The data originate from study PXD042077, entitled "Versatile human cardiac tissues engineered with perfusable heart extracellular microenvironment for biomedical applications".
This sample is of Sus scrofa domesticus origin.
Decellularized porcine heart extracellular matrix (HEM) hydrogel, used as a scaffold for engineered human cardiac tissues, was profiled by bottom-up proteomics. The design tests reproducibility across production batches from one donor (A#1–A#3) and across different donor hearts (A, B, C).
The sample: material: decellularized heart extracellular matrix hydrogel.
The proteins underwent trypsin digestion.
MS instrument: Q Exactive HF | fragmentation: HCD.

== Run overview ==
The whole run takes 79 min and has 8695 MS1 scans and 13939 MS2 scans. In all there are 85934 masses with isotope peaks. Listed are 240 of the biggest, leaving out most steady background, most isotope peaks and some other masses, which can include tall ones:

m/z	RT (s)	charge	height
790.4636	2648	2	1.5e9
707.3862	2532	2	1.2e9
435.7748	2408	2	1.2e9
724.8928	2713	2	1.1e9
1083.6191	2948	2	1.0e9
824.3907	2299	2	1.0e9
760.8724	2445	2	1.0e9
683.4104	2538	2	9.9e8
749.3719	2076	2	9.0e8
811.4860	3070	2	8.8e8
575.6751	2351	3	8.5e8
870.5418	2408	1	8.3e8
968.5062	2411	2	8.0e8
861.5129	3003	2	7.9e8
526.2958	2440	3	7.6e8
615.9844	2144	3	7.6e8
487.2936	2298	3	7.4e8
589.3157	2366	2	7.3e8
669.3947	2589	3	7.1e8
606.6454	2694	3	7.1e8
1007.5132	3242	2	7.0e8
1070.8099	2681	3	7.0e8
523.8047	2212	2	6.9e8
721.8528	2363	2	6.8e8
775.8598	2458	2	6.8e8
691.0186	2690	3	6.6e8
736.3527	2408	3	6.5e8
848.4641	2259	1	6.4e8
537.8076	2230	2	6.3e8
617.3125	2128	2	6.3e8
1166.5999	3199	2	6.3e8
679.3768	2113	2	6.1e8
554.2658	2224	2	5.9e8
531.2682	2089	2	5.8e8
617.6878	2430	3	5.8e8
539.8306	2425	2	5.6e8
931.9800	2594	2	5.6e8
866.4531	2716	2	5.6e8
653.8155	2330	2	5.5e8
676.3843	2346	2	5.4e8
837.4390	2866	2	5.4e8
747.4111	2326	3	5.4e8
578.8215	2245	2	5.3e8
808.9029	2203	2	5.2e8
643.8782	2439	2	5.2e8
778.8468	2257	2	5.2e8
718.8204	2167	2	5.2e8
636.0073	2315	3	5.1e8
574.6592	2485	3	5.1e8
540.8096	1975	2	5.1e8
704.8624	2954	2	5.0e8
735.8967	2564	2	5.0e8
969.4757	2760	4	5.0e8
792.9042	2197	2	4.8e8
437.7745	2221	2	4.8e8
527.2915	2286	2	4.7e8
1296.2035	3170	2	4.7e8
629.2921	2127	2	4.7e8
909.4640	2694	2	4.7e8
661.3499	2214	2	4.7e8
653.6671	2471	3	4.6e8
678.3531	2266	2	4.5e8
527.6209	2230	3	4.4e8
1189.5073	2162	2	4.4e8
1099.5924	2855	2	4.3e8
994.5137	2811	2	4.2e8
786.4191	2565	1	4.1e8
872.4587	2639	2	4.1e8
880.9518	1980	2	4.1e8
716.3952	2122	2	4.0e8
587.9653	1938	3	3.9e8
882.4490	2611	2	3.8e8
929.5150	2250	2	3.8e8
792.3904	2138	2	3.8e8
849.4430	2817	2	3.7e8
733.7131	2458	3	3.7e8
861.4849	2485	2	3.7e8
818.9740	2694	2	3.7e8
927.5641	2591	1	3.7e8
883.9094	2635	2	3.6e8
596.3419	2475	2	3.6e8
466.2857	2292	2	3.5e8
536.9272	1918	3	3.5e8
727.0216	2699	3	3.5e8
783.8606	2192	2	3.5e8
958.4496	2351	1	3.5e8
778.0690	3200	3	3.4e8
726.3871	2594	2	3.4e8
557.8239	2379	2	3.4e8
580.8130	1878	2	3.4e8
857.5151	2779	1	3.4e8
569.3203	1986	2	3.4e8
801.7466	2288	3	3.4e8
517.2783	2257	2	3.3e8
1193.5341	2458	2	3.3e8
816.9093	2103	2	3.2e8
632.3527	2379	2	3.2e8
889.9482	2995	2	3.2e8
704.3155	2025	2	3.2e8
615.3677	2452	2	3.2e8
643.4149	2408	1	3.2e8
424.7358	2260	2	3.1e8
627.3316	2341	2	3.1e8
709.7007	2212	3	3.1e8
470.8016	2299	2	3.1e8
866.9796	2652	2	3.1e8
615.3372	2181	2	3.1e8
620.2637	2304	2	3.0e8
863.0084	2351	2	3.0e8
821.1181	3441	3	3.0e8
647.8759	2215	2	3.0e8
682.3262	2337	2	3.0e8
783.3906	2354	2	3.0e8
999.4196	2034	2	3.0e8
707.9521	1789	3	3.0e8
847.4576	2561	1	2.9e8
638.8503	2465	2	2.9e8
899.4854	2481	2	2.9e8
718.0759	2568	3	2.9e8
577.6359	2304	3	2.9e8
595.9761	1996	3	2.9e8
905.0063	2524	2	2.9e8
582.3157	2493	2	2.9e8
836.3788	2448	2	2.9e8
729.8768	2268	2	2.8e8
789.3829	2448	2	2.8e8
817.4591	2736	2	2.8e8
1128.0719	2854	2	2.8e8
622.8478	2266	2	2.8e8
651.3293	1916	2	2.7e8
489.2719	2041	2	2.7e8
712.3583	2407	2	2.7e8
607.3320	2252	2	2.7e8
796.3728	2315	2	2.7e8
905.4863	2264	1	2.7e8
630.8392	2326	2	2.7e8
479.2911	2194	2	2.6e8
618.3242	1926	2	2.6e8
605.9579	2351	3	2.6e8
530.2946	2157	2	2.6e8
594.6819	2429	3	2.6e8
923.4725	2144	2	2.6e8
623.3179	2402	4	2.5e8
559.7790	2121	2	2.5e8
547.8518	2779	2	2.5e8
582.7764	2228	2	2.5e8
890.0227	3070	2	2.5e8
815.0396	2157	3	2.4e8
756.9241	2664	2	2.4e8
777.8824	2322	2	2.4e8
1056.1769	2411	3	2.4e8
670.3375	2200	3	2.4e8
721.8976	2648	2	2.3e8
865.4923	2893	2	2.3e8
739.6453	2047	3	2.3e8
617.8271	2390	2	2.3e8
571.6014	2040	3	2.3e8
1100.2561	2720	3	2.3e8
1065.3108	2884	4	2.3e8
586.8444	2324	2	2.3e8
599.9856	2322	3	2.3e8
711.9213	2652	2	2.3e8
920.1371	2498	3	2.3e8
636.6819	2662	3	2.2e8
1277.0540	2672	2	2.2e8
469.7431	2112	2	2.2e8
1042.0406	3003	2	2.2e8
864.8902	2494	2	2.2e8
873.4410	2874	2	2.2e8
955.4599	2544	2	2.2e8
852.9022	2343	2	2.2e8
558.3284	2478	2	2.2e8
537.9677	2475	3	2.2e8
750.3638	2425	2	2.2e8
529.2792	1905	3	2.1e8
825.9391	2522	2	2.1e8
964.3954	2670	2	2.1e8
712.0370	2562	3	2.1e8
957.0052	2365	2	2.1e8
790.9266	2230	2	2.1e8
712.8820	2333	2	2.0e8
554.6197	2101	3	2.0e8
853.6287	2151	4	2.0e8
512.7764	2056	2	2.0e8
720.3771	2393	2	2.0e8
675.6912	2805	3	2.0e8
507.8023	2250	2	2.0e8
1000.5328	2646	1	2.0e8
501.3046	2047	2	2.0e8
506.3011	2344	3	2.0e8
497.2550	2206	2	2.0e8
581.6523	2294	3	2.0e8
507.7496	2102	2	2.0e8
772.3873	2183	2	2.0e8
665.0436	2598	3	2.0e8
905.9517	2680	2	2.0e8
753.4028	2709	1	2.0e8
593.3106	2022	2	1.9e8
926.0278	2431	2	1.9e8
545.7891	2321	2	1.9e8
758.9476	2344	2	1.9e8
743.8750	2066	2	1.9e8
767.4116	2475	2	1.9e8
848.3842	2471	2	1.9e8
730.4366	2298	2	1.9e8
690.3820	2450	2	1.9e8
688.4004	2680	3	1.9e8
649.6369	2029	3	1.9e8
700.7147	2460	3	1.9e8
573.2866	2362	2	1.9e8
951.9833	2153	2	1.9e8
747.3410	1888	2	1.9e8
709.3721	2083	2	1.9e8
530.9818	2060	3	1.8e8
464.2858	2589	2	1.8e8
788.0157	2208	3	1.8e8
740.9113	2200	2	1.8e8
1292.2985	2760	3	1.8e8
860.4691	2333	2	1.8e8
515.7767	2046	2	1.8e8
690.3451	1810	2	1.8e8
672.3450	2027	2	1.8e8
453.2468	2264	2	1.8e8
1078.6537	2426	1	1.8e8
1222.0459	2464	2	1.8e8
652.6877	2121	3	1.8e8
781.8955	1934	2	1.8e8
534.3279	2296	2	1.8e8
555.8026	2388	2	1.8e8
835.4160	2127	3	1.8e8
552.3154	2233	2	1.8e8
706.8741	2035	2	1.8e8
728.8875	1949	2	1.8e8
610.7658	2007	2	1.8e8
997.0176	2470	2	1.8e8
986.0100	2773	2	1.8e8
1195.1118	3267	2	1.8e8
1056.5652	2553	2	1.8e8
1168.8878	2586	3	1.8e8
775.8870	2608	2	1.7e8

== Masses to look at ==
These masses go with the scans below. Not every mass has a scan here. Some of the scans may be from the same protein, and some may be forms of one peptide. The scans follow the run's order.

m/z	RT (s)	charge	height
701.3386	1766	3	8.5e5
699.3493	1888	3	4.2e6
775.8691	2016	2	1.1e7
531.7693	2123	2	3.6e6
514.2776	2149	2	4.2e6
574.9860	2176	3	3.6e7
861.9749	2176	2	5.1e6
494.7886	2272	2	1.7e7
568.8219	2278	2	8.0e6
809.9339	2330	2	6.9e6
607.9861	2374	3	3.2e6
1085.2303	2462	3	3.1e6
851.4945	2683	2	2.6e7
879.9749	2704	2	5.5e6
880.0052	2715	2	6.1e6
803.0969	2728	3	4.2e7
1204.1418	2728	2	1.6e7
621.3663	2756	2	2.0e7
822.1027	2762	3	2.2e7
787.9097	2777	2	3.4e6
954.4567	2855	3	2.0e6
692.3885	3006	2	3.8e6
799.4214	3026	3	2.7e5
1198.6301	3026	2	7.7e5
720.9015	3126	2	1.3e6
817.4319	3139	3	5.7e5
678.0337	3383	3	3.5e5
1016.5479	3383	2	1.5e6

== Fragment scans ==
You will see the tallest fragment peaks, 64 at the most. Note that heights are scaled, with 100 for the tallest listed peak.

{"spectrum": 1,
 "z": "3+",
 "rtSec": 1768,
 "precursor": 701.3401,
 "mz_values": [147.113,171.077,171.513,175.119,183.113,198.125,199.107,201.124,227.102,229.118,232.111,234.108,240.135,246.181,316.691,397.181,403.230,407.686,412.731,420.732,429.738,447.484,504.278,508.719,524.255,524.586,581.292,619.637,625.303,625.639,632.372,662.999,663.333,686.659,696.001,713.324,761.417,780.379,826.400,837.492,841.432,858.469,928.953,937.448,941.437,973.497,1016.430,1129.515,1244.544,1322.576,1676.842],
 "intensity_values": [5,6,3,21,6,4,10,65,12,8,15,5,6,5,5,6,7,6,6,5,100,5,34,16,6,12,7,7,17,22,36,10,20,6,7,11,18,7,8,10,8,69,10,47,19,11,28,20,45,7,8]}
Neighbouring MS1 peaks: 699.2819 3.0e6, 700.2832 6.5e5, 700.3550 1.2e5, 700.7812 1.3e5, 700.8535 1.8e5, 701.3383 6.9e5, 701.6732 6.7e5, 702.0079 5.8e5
Putative peptide: DLPNRTEDTSDPEKTVER 0.99
Protein: Ryanodine receptor 2 (A0A4X1UPM2)
Assignments: 175.12 [y1], 403.23 [y3], 504.28 [y4], 632.37 [y5], 316.69 [y5^2], 761.42 [y6], 858.47 [y7], 429.74 [y7^2], 973.50 [y8], 581.29 [y10^2], 937.45 [y16^2], 625.30 [y16^3], 663.00 [y17^3], 229.12 [b2], 826.40 [b7], 941.44 [b8], 1129.52 [b10], 1244.54 [b11], 420.73 [y7-H2O^2], 201.12 [a2], 199.11 [internal PE-CO], 227.10 [internal PE], 713.32 [internal PNRTED], 625.64 [y16^3 13C], 663.33 [y17^3 13C]

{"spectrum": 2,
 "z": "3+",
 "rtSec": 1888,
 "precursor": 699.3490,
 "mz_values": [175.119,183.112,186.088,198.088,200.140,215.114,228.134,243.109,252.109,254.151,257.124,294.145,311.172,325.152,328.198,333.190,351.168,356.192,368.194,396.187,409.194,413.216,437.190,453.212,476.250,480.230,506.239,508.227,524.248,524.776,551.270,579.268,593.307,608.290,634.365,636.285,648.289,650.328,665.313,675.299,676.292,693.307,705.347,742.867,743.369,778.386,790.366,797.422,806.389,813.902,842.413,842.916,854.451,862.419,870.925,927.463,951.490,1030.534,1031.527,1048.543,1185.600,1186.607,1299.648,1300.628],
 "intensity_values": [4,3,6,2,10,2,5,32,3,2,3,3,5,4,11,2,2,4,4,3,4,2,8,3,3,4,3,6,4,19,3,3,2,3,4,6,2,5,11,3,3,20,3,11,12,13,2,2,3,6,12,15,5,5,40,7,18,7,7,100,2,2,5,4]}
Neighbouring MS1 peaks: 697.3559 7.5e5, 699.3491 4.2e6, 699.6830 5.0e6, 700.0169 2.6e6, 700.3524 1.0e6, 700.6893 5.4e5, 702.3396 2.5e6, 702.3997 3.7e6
Putative peptide: GANLGGAAGQGGHPPGYTSLASR 0.99
Protein: EMILIN-1 (A0A4X1TNP4)
Assignments: 175.12 [y1], 333.19 [y3], 797.42 [y7], 854.45 [y8], 951.49 [y9], 476.25 [y9^2], 1048.54 [y10], 524.78 [y10^2], 1185.60 [y11], 593.31 [y11^2], 1299.65 [y13], 650.33 [y13^2], 742.87 [y15^2], 778.39 [y16^2], 813.90 [y17^2], 842.41 [y18^2], 870.93 [y19^2], 927.46 [y20^2], 243.11 [b3], 356.19 [b4], 413.22 [b5], 1030.53 [y10-H2O], 1031.53 [y10-NH3], 705.35 [y14-H2O^2], 862.42 [y19-NH3^2], 396.19 [b5-NH3], 453.21 [b6-NH3], 524.25 [b7-NH3], 215.11 [a3], 328.20 [a4], 186.09 [internal AN], 200.14 [internal NL-CO], 228.13 [internal NL], 252.11 [internal GGH], 257.12 [internal AGQ], 743.37 [y15^2 13C], 842.92 [y18^2 13C], 1186.61 [y11 13C]

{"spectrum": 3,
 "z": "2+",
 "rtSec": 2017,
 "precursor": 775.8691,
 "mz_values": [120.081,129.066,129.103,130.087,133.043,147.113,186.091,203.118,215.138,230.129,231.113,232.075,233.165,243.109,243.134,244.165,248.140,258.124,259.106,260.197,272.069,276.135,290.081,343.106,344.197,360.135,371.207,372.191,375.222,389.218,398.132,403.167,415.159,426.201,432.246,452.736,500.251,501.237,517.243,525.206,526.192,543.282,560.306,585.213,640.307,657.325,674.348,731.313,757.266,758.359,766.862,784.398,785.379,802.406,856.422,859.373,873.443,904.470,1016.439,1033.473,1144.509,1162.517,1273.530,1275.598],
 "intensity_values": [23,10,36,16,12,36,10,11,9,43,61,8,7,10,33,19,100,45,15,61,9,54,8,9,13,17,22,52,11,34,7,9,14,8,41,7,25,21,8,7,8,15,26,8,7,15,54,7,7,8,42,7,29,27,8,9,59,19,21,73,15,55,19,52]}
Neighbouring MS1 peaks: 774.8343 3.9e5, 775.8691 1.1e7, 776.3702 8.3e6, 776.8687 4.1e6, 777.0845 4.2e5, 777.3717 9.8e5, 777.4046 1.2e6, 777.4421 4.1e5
Putative peptide: QFLEC(cam)AQNQGDLK 0.99
Protein: Coiled-coil-helix-coiled-coil-helix domain containing 2 (CHCHD2, A0A4X1SZD7)
Assignments: 147.11 [y1], 260.20 [y2], 375.22 [y3], 432.25 [y4], 560.31 [y5], 674.35 [y6], 802.41 [y7], 873.44 [y8], 1033.47 [y9], 517.24 [y9^2], 1162.52 [y10], 1275.60 [y11], 276.14 [b2], 389.22 [b3], 129.10 [y1-H2O], 130.09 [y1-NH3], 543.28 [y5-NH3], 657.33 [y6-NH3], 784.40 [y7-H2O], 785.38 [y7-NH3], 856.42 [y8-NH3], 1016.44 [y9-NH3], 1144.51 [y10-H2O], 258.12 [b2-H2O], 259.11 [b2-NH3], 371.21 [b3-H2O], 372.19 [b3-NH3], 500.25 [b4-H2O], 501.24 [b4-NH3], 731.31 [b6-H2O], 859.37 [b7-H2O], 1273.53 [b11-H2O], 248.14 [a2], 766.86 [precursor-H2O^2], 215.14 [internal LE-CO], 232.08 [internal C(cam)A], 243.11 [internal QN], 243.13 [internal LE], 272.07 [internal EC(cam)-H2O], 290.08 [internal EC(cam)], 360.14 [internal C(cam)AQ], 403.17 [internal LEC(cam)], 415.16 [internal NQGD], 120.08 [imm(F)], 133.04 [imm(C(cam))]

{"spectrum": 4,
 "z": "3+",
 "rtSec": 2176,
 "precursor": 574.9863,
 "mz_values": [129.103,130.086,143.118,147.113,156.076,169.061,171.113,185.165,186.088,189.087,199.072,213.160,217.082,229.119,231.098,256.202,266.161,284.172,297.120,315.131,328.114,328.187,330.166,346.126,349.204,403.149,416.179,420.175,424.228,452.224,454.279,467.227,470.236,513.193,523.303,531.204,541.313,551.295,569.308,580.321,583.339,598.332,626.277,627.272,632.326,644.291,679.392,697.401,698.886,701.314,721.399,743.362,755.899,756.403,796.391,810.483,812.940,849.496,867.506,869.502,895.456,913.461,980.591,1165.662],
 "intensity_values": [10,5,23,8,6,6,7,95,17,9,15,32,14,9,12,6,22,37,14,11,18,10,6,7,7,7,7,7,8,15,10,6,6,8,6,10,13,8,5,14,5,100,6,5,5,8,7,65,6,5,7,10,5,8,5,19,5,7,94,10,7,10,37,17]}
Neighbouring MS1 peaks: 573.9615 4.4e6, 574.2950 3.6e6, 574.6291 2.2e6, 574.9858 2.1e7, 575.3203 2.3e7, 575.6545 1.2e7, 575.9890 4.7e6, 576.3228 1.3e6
Putative peptide: VLDTEGQLGLVGSGLHK 0.99
Protein: EMILIN-1 (A0A4X1TNP4)
Assignments: 147.11 [y1], 284.17 [y2], 454.28 [y4], 541.31 [y5], 598.33 [y6], 697.40 [y7], 349.20 [y7^2], 810.48 [y8], 867.51 [y9], 980.59 [y10], 1165.66 [y12], 583.34 [y12^2], 755.90 [y15^2], 213.16 [b2], 328.19 [b3], 743.36 [b7], 913.46 [b9], 129.10 [y1-H2O], 130.09 [y1-NH3], 266.16 [y2-H2O], 523.30 [y5-H2O], 580.32 [y6-H2O], 679.39 [y7-H2O], 849.50 [y9-H2O], 895.46 [b9-H2O], 185.17 [a2], 569.31 [precursor-NH3^3], 143.12 [internal LG-CO], 171.11 [internal LG], 186.09 [internal GQ], 189.09 [internal DT-CO], 199.07 [internal DT-H2O], 217.08 [internal DT], 229.12 [internal LD], 231.10 [internal TE], 297.12 [internal EGQ-H2O], 315.13 [internal EGQ], 328.11 [internal DTE-H2O], 330.17 [internal LDT], 346.13 [internal DTE], 403.15 [internal DTEG], 416.18 [internal TEGQ], 756.40 [y15^2 13C]

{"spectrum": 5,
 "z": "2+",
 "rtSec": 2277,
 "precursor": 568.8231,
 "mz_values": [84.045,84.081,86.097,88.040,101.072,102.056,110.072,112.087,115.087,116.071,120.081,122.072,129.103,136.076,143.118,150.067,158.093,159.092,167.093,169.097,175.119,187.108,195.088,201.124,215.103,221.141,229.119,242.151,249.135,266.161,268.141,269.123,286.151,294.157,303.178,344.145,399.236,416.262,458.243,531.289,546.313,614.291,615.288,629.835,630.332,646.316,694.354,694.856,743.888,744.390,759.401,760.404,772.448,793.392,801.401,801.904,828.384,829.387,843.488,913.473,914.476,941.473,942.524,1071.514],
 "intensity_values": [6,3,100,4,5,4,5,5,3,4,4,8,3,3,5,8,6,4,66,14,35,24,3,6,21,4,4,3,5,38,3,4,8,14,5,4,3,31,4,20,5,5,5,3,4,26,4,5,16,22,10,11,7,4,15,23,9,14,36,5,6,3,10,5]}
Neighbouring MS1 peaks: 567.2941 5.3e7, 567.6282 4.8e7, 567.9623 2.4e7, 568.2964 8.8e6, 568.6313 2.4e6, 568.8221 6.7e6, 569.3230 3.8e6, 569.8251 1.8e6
Putative peptide: H(cam)VAGLWAGLR 0.45 / (cam)-HVAGLWAGLR 0.40
Protein: EMILIN-1 (A0A4X1TNP4)
Assignments (top candidate): 175.12 [y1], 416.26 [y4], 772.45 [y7], 843.49 [y8], 294.16 [b2], 158.09 [y1-NH3], 399.24 [y4-NH3], 167.09 [a1], 266.16 [a2], 242.15 [internal AGL], 86.10 [imm(L/I)], 110.07 [imm(H)], 112.09 [imm(R-NH3)], 159.09 [imm(W)]

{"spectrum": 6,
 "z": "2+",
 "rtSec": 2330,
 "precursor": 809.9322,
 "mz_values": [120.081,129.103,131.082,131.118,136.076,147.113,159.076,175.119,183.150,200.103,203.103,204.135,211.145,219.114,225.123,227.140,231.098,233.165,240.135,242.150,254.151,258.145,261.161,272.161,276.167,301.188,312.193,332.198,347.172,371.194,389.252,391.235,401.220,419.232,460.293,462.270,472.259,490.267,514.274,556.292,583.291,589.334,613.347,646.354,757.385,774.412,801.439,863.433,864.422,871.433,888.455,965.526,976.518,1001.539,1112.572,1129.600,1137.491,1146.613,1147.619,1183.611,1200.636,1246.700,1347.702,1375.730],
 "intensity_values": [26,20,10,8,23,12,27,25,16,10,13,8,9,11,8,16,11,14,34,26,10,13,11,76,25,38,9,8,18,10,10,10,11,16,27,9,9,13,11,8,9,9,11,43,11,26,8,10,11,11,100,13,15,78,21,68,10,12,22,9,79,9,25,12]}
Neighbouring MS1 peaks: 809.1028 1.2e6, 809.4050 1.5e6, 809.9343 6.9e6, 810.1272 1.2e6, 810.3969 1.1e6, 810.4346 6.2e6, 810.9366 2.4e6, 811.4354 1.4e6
Putative peptide: SALFAQLNQGEAITR 0.99
Protein: Adenylyl cyclase-associated protein (CAP2, A0A4X1VN46)
Assignments: 175.12 [y1], 276.17 [y2], 389.25 [y3], 460.29 [y4], 589.33 [y5], 646.35 [y6], 774.41 [y7], 888.46 [y8], 1001.54 [y9], 1129.60 [y10], 1200.64 [y11], 1347.70 [y12], 159.08 [b2], 272.16 [b3], 419.23 [b4], 490.27 [b5], 757.39 [y7-NH3], 871.43 [y8-NH3], 1112.57 [y10-NH3], 556.29 [y10-H2O^2], 1183.61 [y11-NH3], 254.15 [b3-H2O], 401.22 [b4-H2O], 472.26 [b5-H2O], 131.08 [a2], 391.24 [a4], 462.27 [a5], 200.10 [internal AQ], 219.11 [internal FA], 233.17 [internal LF-CO], 242.15 [internal QL], 261.16 [internal LF], 332.20 [internal ALF], 347.17 [internal FAQ], 371.19 [internal GEAI], 120.08 [imm(F)]

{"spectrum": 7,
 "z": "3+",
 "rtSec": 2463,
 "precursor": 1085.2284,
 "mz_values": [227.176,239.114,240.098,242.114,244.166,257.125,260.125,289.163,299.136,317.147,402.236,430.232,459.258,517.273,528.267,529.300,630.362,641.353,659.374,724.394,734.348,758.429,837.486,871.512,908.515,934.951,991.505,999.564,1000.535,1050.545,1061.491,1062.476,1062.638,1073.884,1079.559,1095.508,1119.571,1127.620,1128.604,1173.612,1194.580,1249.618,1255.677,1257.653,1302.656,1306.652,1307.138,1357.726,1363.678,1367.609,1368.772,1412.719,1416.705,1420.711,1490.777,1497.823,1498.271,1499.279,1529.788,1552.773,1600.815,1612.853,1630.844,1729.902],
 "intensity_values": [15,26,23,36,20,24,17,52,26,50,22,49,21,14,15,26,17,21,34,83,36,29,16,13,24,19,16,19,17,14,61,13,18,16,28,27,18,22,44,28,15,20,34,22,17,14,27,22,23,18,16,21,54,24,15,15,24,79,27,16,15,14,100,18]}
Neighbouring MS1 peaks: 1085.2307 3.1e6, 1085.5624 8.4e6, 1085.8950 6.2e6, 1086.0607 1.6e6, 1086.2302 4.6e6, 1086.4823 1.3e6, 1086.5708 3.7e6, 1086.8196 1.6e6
Putative peptide: QQPADAAARPGVHETLNEIQQQLQLLDNR 0.90
Protein: EMILIN-1 (A0A4X1TNP4)
Assignments: 289.16 [y2], 517.27 [y4], 630.36 [y5], 758.43 [y6], 871.51 [y7], 999.56 [y8], 1127.62 [y9], 1255.68 [y10], 1368.77 [y11], 1497.82 [y12], 1357.73 [y24^2], 1499.28 [y27^2], 257.13 [b2], 1490.78 [y27-NH3^2], 239.11 [b2-H2O], 240.10 [b2-NH3], 934.95 [b18-NH3^2], 991.51 [b19-NH3^2], 1119.57 [b21-NH3^2], 1079.56 [precursor-NH3^3]

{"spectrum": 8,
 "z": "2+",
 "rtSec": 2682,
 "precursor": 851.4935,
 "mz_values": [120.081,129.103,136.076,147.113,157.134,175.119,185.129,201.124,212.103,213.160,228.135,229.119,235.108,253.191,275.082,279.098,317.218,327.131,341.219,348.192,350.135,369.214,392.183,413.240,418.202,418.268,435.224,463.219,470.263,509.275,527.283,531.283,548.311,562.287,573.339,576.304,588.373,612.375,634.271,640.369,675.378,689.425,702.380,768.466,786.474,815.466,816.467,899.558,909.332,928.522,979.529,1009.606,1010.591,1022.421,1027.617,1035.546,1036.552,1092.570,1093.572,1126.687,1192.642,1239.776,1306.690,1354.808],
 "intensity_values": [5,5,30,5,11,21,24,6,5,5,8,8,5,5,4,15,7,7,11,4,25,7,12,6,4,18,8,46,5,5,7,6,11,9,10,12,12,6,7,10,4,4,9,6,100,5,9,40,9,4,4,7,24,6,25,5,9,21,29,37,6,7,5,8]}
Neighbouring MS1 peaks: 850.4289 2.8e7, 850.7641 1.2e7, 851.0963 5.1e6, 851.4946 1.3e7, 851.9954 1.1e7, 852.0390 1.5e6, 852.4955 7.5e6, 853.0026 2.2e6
Putative peptide: LAYDIVQLPTGLTGIK 0.99
Protein: Heat shock 70 kDa protein 4 (HSPA4, A0A8D1Y8A4)
Assignments: 147.11 [y1], 317.22 [y3], 418.27 [y4], 588.37 [y6], 689.43 [y7], 786.47 [y8], 899.56 [y9], 1027.62 [y10], 1126.69 [y11], 1239.78 [y12], 1354.81 [y13], 185.13 [b2], 348.19 [b3], 463.22 [b4], 576.30 [b5], 675.38 [b6], 129.10 [y1-H2O], 768.47 [y8-H2O], 1009.61 [y10-H2O], 1010.59 [y10-NH3], 157.13 [a2], 435.22 [a4], 548.31 [a5], 201.12 [internal DI-CO], 213.16 [internal IV], 228.14 [internal VQ], 229.12 [internal DI], 235.11 [internal AY], 279.10 [internal YD], 341.22 [internal IVQ], 350.14 [internal AYD], 369.21 [internal LPTG], 392.18 [internal YDI], 470.26 [internal PTGLT], 527.28 [internal PTGLTG], 136.08 [imm(Y)]

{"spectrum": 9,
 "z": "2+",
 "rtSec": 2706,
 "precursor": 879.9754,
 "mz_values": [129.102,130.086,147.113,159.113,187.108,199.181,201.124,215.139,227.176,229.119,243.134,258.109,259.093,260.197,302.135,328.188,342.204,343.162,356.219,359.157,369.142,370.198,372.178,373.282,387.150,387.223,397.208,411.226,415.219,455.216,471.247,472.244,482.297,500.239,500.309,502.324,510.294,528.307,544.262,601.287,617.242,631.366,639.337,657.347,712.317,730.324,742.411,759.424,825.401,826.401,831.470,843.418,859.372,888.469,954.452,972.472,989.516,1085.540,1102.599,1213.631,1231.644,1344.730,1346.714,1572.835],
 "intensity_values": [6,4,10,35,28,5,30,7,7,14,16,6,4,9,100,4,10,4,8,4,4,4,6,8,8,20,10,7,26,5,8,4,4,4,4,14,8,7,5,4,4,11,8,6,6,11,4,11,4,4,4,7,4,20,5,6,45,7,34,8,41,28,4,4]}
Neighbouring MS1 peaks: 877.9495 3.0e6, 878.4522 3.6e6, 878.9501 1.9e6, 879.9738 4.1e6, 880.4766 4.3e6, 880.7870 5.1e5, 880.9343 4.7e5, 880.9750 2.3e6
Putative peptide: SVDILELTEQEELLK 0.99
Protein: Ryanodine receptor 2 (A0A4X1UPM2)
Assignments: 147.11 [y1], 260.20 [y2], 373.28 [y3], 502.32 [y4], 631.37 [y5], 759.42 [y6], 888.47 [y7], 989.52 [y8], 1102.60 [y9], 1231.64 [y10], 1344.73 [y11], 1572.84 [y13], 187.11 [b2], 302.14 [b3], 415.22 [b4], 528.31 [b5], 657.35 [b6], 129.10 [y1-H2O], 130.09 [y1-NH3], 1213.63 [y10-H2O], 397.21 [b4-H2O], 510.29 [b5-H2O], 639.34 [b6-H2O], 159.11 [a2], 387.22 [a4], 500.31 [a5], 199.18 [internal IL-CO], 201.12 [internal DI-CO], 215.14 [internal LT], 227.18 [internal IL], 229.12 [internal DI], 243.13 [internal LE], 258.11 [internal EQ], 259.09 [internal EE], 328.19 [internal VDI], 342.20 [internal DIL], 356.22 [internal ILE], 359.16 [internal TEQ], 369.14 [internal EQE-H2O], 372.18 [internal EEL], 387.15 [internal EQE], 471.25 [internal DILE], 472.24 [internal LTEQ], 500.24 [internal QEEL]

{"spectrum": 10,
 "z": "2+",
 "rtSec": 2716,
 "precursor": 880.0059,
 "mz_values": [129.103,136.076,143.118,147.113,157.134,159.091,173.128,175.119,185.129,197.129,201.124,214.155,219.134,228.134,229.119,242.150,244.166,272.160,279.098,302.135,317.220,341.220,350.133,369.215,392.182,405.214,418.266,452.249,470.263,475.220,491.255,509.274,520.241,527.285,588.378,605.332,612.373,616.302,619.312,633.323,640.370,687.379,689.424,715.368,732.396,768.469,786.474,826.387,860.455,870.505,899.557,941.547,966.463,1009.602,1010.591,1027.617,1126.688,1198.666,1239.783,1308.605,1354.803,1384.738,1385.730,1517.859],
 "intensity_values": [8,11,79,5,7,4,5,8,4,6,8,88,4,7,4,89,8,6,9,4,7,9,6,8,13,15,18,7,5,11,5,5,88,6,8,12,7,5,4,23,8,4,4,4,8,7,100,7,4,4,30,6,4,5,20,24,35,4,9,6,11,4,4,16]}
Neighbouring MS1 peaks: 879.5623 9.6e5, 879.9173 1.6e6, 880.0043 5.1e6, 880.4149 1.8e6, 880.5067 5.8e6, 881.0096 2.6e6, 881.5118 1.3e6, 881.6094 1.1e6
Against scan 8, the neutral mass is about 57.02 Da heavier. Recurring here: scan 8's y6, y7, y8, y9, y10, y11, y12 and y13. Moved by the same mass: scan 8's b2 to 242.15, b3 to 405.21, b4 to 520.24, b5 to 633.32, b6 to 732.40.
Putative peptide: (cam)-LAYDIVQLPTGLTGIK 0.65
Protein: Heat shock 70 kDa protein 4 (HSPA4, A0A8D1Y8A4), if the peptide is right
Assignments: 147.11 [y1], 317.22 [y3], 418.27 [y4], 588.38 [y6], 689.42 [y7], 786.47 [y8], 899.56 [y9], 1027.62 [y10], 1126.69 [y11], 1239.78 [y12], 1354.80 [y13], 1517.86 [y14], 242.15 [b2], 405.21 [b3], 520.24 [b4], 633.32 [b5], 732.40 [b6], 860.46 [b7], 129.10 [y1-H2O], 768.47 [y8-H2O], 1009.60 [y10-H2O], 1010.59 [y10-NH3], 143.12 [a1], 214.16 [a2], 605.33 [a5], 201.12 [internal DI-CO], 228.13 [internal VQ], 229.12 [internal DI], 272.16 [internal TGL], 279.10 [internal YD], 341.22 [internal IVQ], 350.13 [internal AYD], 369.22 [internal LPTG], 392.18 [internal YDI], 470.26 [internal PTGLT], 527.29 [internal PTGLTG], 136.08 [imm(Y)]

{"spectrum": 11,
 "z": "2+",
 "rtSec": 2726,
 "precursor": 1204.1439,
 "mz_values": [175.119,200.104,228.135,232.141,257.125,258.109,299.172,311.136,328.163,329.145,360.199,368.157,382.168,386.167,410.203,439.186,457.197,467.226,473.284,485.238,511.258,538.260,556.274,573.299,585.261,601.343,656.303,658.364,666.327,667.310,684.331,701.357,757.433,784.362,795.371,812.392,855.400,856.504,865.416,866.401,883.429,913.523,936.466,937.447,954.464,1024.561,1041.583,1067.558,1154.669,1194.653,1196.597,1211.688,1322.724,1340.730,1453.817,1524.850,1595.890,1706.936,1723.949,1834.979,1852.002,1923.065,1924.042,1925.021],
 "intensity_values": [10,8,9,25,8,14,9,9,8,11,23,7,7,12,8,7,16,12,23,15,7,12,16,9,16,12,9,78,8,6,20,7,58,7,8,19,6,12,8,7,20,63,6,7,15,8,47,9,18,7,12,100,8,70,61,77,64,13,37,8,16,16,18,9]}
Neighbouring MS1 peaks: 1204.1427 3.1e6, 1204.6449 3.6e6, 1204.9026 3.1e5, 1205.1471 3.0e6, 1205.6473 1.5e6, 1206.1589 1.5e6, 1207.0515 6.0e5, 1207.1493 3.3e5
Putative peptide: VGAAGEAQQAALEGLQGVVGQLQGR 0.99
Protein: EMILIN-1 (A0A4X1TNP4)
Assignments: 175.12 [y1], 232.14 [y2], 360.20 [y3], 473.28 [y4], 601.34 [y5], 658.36 [y6], 757.43 [y7], 856.50 [y8], 913.52 [y9], 1041.58 [y10], 1154.67 [y11], 1211.69 [y12], 1340.73 [y13], 1453.82 [y14], 1524.85 [y15], 1595.89 [y16], 1723.95 [y17], 1852.00 [y18], 228.14 [b3], 299.17 [b4], 485.24 [b6], 556.27 [b7], 684.33 [b8], 812.39 [b9], 883.43 [b10], 954.46 [b11], 1067.56 [b12], 1196.60 [b13], 1024.56 [y10-NH3], 1194.65 [y12-NH3], 1322.72 [y13-H2O], 1706.94 [y17-NH3], 1834.98 [y18-NH3], 467.23 [b6-H2O], 538.26 [b7-H2O], 666.33 [b8-H2O], 667.31 [b8-NH3], 795.37 [b9-NH3], 865.42 [b10-H2O], 866.40 [b10-NH3], 937.45 [b11-NH3], 200.10 [internal AQ], 257.13 [internal QQ], 258.11 [internal AGE], 311.14 [internal EAQ-H2O], 328.16 [internal AQQ], 329.15 [internal EAQ], 386.17 [internal GEAQ]

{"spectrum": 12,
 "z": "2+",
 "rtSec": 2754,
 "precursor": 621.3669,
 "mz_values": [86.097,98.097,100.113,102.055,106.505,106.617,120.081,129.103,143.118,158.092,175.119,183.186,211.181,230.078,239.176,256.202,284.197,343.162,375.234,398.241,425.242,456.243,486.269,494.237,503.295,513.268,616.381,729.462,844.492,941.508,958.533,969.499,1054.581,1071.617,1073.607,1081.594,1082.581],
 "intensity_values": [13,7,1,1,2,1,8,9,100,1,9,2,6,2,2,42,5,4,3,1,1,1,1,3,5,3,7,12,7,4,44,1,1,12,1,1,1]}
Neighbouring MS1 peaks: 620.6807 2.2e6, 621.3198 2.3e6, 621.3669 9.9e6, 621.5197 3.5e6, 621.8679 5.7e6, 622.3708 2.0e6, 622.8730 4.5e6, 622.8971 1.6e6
Putative peptide: (cam)-IINDLLQSLR 0.80
Protein: Far upstream element-binding protein 2 (KHSRP, A0A8D1NGH4), if the peptide is right
Assignments: 175.12 [y1], 375.23 [y3], 503.30 [y4], 616.38 [y5], 729.46 [y6], 844.49 [y7], 958.53 [y8], 1071.62 [y9], 284.20 [b2], 398.24 [b3], 513.27 [b4], 158.09 [y1-NH3], 486.27 [y4-NH3], 941.51 [y8-NH3], 1054.58 [y9-NH3], 143.12 [a1], 256.20 [a2], 230.08 [internal ND], 343.16 [internal IND], 456.24 [internal INDL], 86.10 [imm(L/I)]

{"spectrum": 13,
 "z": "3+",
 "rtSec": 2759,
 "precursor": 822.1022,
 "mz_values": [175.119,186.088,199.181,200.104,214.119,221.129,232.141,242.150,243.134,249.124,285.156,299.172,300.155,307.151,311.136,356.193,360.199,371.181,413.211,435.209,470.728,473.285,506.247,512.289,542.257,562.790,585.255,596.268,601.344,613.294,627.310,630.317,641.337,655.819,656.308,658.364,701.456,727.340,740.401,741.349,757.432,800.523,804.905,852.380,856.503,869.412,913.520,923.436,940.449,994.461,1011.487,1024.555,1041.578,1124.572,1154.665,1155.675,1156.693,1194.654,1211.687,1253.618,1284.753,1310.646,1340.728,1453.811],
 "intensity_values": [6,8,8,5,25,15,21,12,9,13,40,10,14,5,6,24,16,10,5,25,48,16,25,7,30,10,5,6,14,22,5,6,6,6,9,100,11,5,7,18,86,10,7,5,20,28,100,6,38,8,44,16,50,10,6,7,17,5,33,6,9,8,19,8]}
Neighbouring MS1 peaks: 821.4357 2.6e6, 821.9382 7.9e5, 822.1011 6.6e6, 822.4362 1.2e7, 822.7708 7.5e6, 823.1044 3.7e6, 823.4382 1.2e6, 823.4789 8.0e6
Putative peptide: (cam)-VGAAGEAQQAALEGLQGVVGQLQGR 0.40
Protein: EMILIN-1 (A0A4X1TNP4), if the peptide is right
Assignments: 175.12 [y1], 232.14 [y2], 360.20 [y3], 473.29 [y4], 601.34 [y5], 658.36 [y6], 757.43 [y7], 856.50 [y8], 913.52 [y9], 1041.58 [y10], 1154.67 [y11], 1211.69 [y12], 1340.73 [y13], 1453.81 [y14], 214.12 [b2], 285.16 [b3], 356.19 [b4], 413.21 [b5], 542.26 [b6], 613.29 [b7], 741.35 [b8], 869.41 [b9], 940.45 [b10], 1011.49 [b11], 1124.57 [b12], 1253.62 [b13], 1310.65 [b14], 641.34 [y6-NH3], 740.40 [y7-NH3], 1024.56 [y10-NH3], 1194.65 [y12-NH3], 852.38 [b9-NH3], 994.46 [b11-NH3], 186.09 [internal QG], 200.10 [internal AQ], 242.15 [internal LQ], 243.13 [internal LE], 299.17 [internal GLQ], 300.16 [internal LEG], 1155.68 [y11 13C]

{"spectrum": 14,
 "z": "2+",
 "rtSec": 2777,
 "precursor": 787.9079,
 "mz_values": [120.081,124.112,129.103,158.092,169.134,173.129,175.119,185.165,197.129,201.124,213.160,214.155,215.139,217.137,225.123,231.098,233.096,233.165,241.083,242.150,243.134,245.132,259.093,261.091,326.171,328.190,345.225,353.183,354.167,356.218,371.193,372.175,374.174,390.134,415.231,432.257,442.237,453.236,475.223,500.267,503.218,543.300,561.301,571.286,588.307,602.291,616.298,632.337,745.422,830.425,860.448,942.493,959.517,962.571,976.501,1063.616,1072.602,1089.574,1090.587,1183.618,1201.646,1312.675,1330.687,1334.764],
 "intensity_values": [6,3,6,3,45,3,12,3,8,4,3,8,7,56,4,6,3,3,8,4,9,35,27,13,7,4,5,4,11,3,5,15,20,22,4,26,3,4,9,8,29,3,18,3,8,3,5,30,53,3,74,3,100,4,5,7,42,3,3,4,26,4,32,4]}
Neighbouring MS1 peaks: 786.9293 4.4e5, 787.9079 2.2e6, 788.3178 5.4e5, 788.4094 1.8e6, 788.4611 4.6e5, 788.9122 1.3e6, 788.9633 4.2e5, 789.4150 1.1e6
Putative peptide: LMEEIVDLAESGIR 0.99
Protein: Ryanodine receptor 2 (A0A4X1UPM2)
Assignments: 175.12 [y1], 345.23 [y3], 432.26 [y4], 561.30 [y5], 632.34 [y6], 745.42 [y7], 860.45 [y8], 959.52 [y9], 1072.60 [y10], 1201.65 [y11], 1330.69 [y12], 245.13 [b2], 374.17 [b3], 503.22 [b4], 616.30 [b5], 158.09 [y1-NH3], 415.23 [y4-NH3], 942.49 [y9-NH3], 1312.68 [y12-H2O], 217.14 [a2], 475.22 [a4], 588.31 [a5], 185.17 [internal IV-CO], 213.16 [internal IV], 215.14 [internal EI-CO], 225.12 [internal EI-H2O], 231.10 [internal EE-CO], 233.10 [internal ME-CO], 241.08 [internal EE-H2O], 243.13 [internal EI], 259.09 [internal EE], 261.09 [internal ME], 328.19 [internal IVD], 354.17 [internal EEI-H2O], 372.18 [internal EEI], 390.13 [internal MEE]

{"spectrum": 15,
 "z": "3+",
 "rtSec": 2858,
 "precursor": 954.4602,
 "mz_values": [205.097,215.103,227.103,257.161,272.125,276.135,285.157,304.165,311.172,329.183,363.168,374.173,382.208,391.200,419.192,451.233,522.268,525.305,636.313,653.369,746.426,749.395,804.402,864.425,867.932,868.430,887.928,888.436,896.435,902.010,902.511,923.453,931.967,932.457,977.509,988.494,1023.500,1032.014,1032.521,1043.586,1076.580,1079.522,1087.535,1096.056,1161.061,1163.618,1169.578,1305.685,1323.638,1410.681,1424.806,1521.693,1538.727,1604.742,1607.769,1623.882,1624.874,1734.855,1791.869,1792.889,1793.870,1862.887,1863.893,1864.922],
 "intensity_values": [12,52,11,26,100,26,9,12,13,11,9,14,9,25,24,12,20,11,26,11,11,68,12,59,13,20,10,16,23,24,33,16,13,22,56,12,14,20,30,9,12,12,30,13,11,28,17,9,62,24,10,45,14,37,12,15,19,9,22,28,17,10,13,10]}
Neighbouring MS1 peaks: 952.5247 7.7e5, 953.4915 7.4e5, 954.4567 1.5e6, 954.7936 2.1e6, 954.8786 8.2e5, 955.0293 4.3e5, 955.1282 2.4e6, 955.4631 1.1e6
Putative peptide: not identified

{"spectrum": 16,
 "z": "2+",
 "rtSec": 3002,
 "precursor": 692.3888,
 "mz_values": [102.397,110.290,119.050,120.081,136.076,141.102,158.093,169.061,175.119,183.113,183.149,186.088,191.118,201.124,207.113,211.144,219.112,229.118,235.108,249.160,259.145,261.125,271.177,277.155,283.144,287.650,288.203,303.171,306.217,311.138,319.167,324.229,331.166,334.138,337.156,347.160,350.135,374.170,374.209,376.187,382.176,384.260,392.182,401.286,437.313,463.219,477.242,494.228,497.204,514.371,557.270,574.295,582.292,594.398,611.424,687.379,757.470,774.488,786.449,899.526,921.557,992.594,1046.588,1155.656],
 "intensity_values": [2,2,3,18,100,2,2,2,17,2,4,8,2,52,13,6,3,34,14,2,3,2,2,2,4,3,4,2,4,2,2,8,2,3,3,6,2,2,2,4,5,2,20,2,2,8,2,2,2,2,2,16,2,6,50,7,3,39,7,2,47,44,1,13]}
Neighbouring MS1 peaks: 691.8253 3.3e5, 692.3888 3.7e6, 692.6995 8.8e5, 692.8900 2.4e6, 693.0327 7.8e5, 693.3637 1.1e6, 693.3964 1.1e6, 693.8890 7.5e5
Putative peptide: DLYAFYPLLIR 0.99
Protein: Ryanodine receptor 2 (A0A4X1UPM2)
Assignments: 175.12 [y1], 288.20 [y2], 401.29 [y3], 514.37 [y4], 611.42 [y5], 306.22 [y5^2], 774.49 [y6], 921.56 [y7], 992.59 [y8], 1155.66 [y9], 229.12 [b2], 392.18 [b3], 463.22 [b4], 158.09 [y1-NH3], 271.18 [y2-NH3], 384.26 [y3-NH3], 594.40 [y5-NH3], 374.17 [b3-H2O], 201.12 [a2], 183.15 [internal PL-CO], 191.12 [internal AF-CO], 207.11 [internal YA-CO], 211.14 [internal PL], 219.11 [internal AF], 235.11 [internal YA], 249.16 [internal LY-CO], 261.13 [internal YP], 277.16 [internal LY], 283.14 [internal FY-CO], 311.14 [internal FY], 324.23 [internal PLL], 374.21 [internal YPL], 382.18 [internal YAF], 437.31 [internal PLLI], 120.08 [imm(F)], 136.08 [imm(Y)]

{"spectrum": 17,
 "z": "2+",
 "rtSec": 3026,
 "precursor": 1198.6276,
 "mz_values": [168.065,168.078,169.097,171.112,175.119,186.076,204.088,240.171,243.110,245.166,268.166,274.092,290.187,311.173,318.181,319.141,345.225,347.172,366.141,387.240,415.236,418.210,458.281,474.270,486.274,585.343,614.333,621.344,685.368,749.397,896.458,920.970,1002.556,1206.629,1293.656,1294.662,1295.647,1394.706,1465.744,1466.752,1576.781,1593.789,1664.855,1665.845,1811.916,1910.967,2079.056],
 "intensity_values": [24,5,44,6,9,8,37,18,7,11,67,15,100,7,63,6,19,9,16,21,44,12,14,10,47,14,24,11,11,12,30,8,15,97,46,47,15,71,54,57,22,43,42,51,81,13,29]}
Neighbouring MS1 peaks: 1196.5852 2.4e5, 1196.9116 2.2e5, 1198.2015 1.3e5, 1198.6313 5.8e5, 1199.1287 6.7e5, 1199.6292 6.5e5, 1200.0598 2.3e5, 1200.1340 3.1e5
Putative peptide: (cam)-LFPAVFAQATSPNVFQFELGR 0.90
Protein: Ryanodine receptor 2 (A0A4X1UPM2)
Assignments: 175.12 [y1], 345.23 [y3], 474.27 [y4], 621.34 [y5], 749.40 [y6], 896.46 [y7], 1206.63 [y10], 1293.66 [y11], 1394.71 [y12], 1465.74 [y13], 1593.79 [y14], 1664.86 [y15], 1811.92 [y16], 1910.97 [y17], 2079.06 [y19], 171.11 [b1], 318.18 [b2], 415.24 [b3], 486.27 [b4], 585.34 [b5], 1002.56 [b9], 1576.78 [y14-NH3], 290.19 [a2], 387.24 [a3], 458.28 [a4], 169.10 [internal PA], 268.17 [internal PAV], 311.17 [internal PNV], 347.17 [internal FAQ], 418.21 [internal FAQA], 614.33 [internal PAVFAQ], 1294.66 [y11 13C], 1466.75 [y13 13C], 1665.85 [y15 13C]

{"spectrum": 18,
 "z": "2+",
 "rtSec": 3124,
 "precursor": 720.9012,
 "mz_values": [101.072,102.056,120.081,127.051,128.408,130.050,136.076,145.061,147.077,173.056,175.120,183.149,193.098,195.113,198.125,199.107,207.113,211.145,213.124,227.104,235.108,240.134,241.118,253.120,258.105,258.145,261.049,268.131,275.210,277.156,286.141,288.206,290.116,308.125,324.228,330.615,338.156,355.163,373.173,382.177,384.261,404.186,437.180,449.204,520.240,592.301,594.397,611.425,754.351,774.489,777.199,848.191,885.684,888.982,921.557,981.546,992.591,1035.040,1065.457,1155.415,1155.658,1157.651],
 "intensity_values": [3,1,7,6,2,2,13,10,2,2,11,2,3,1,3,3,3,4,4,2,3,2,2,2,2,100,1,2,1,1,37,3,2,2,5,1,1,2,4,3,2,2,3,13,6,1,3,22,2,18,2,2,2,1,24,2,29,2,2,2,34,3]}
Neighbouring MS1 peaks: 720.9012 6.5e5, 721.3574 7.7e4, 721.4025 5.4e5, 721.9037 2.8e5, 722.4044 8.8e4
Against scan 16, the neutral mass is about 57.02 Da heavier. Shared peaks include scan 16's y1, y2, y5, y6, y7, y8 and y9. Moved by the same mass: scan 16's b2 to 286.14, b3 to 449.20, b4 to 520.24.
Putative peptide: (cam)-DLYAFYPLLIR 0.85
Protein: Ryanodine receptor 2 (A0A4X1UPM2)
Assignments: 175.12 [y1], 288.21 [y2], 611.43 [y5], 774.49 [y6], 921.56 [y7], 992.59 [y8], 1155.66 [y9], 173.06 [b1], 286.14 [b2], 449.20 [b3], 520.24 [b4], 384.26 [y3-NH3], 594.40 [y5-NH3], 268.13 [b2-H2O], 145.06 [a1], 258.15 [a2], 183.15 [internal PL-CO], 207.11 [internal YA-CO], 211.15 [internal PL], 235.11 [internal YA], 277.16 [internal LY], 324.23 [internal PLL], 382.18 [internal YAF], 120.08 [imm(F)], 136.08 [imm(Y)]

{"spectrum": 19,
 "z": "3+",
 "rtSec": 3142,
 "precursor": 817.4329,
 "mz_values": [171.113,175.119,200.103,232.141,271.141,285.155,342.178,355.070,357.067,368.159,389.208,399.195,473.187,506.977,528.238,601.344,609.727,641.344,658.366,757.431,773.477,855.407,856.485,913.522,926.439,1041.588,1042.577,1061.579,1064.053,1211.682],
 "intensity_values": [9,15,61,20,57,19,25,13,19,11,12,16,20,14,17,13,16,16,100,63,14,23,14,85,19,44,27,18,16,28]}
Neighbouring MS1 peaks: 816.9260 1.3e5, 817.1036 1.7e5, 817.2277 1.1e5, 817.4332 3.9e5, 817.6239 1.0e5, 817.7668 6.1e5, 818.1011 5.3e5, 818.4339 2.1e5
Against scan 11, the neutral mass is about 43.00 Da heavier. Shared peaks include scan 11's y1, y2, y5, y6, y7, y9, y10 and y12. Shifted by that mass: that scan's b3 to 271.14, b4 to 342.18, b6 to 528.24, b9 to 855.41, b10 to 926.44.
Putative peptide: (carb)-VGAAGEAQQAALEGLQGVVGQLQGR 0.90
Protein: EMILIN-1 (A0A4X1TNP4)
Assignments: 175.12 [y1], 232.14 [y2], 601.34 [y5], 658.37 [y6], 757.43 [y7], 913.52 [y9], 1041.59 [y10], 1211.68 [y12], 200.10 [b2], 271.14 [b3], 342.18 [b4], 399.20 [b5], 528.24 [b6], 855.41 [b9], 926.44 [b10], 641.34 [y6-NH3], 171.11 [internal GL], 285.16 [internal QGV]

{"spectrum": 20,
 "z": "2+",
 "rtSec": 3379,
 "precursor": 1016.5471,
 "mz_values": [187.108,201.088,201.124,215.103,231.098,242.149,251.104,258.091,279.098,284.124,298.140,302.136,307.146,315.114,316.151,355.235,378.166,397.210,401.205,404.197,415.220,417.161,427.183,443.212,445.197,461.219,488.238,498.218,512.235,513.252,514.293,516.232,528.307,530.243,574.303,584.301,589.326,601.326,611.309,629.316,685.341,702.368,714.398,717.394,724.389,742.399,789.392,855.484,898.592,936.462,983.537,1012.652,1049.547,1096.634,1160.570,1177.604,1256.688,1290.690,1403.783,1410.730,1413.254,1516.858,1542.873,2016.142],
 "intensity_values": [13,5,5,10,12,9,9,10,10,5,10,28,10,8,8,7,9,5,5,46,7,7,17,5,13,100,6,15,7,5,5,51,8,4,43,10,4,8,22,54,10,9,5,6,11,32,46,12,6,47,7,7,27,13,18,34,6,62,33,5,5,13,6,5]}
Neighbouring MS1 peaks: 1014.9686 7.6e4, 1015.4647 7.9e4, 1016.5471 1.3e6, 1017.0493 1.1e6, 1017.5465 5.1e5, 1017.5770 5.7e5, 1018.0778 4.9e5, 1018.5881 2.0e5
Putative peptide: DVTEALILQLFSQIGPC(cam)K 0.99
Protein: Cytotoxic granule associated RNA binding protein TIA1 (TIA1, A0A8D1SZ82)
Assignments: 307.15 [y2], 404.20 [y3], 461.22 [y4], 574.30 [y5], 702.37 [y6], 789.39 [y7], 936.46 [y8], 1049.55 [y9], 1177.60 [y10], 1290.69 [y11], 1403.78 [y12], 1516.86 [y13], 215.10 [b2], 316.15 [b3], 445.20 [b4], 516.23 [b5], 629.32 [b6], 742.40 [b7], 855.48 [b8], 983.54 [b9], 1096.63 [b10], 443.21 [y4-H2O], 685.34 [y6-NH3], 1160.57 [y10-NH3], 298.14 [b3-H2O], 427.18 [b4-H2O], 498.22 [b5-H2O], 611.31 [b6-H2O], 724.39 [b7-H2O], 187.11 [a2], 488.24 [a5], 201.09 [internal EA], 201.12 [internal VT], 231.10 [internal TE], 242.15 [internal LQ], 258.09 [internal PC(cam)], 284.12 [internal TEA-H2O], 302.14 [internal TEA], 315.11 [internal GPC(cam)], 355.24 [internal ILQ], 401.21 [internal VTEA], 415.22 [internal TEAL]

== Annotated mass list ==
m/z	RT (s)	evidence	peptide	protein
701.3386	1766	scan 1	DLPNRTEDTSDPEKTVER	Ryanodine receptor 2 (A0A4X1UPM2)
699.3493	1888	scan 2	GANLGGAAGQGGHPPGYTSLASR	EMILIN-1 (A0A4X1TNP4)
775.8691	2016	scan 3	QFLEC(cam)AQNQGDLK	CHCHD2
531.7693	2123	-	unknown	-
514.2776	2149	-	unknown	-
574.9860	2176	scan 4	VLDTEGQLGLVGSGLHK	EMILIN-1 (A0A4X1TNP4)
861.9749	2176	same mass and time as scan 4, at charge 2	VLDTEGQLGLVGSGLHK	EMILIN-1 (A0A4X1TNP4)
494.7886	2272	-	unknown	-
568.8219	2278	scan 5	H(cam)VAGLWAGLR (site uncertain)	EMILIN-1 (A0A4X1TNP4)
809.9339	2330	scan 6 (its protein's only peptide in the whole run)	SALFAQLNQGEAITR	CAP2 (rests on one peptide)
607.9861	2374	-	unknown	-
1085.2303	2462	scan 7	QQPADAAARPGVHETLNEIQQQLQLLDNR	EMILIN-1 (A0A4X1TNP4)
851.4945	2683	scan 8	LAYDIVQLPTGLTGIK	HSPA4
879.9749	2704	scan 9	SVDILELTEQEELLK	Ryanodine receptor 2 (A0A4X1UPM2)
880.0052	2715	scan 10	(cam)-LAYDIVQLPTGLTGIK (uncertain)	HSPA4, if the peptide is right
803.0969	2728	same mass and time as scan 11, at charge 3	VGAAGEAQQAALEGLQGVVGQLQGR	EMILIN-1 (A0A4X1TNP4)
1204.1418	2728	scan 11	VGAAGEAQQAALEGLQGVVGQLQGR	EMILIN-1 (A0A4X1TNP4)
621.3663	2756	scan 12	(cam)-IINDLLQSLR (uncertain)	KHSRP, if the peptide is right
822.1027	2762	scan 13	(cam)-VGAAGEAQQAALEGLQGVVGQLQGR (only a guess)	EMILIN-1 (A0A4X1TNP4), if the peptide is right
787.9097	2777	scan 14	LMEEIVDLAESGIR	Ryanodine receptor 2 (A0A4X1UPM2)
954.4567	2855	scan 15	unknown	-
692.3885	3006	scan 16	DLYAFYPLLIR	Ryanodine receptor 2 (A0A4X1UPM2)
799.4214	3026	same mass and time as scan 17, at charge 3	(cam)-LFPAVFAQATSPNVFQFELGR	Ryanodine receptor 2 (A0A4X1UPM2)
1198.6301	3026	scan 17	(cam)-LFPAVFAQATSPNVFQFELGR	Ryanodine receptor 2 (A0A4X1UPM2)
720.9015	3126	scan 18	(cam)-DLYAFYPLLIR	Ryanodine receptor 2 (A0A4X1UPM2)
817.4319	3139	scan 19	(carb)-VGAAGEAQQAALEGLQGVVGQLQGR	EMILIN-1 (A0A4X1TNP4)
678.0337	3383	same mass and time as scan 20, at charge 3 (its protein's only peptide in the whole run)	DVTEALILQLFSQIGPC(cam)K	TIA1 (rests on one peptide)
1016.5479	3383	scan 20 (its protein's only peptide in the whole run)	DVTEALILQLFSQIGPC(cam)K	TIA1 (rests on one peptide)

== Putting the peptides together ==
- Scans 1, 9, 14, 16, 17 and 18: 5 peptides of Ryanodine receptor 2 (A0A4X1UPM2). These scans cover residues 1539-1559, 1638-1652, 3215-3228, 3366-3376 and 3534-3551 of its 4967 residues.
- Scans 2, 4, 5, 7, 11 and 19: 5 peptides of EMILIN-1 (A0A4X1TNP4). These scans cover residues 224-252, 377-399, 497-538 and 747-756 of its 1000 residues. Scan 13 may belong here too.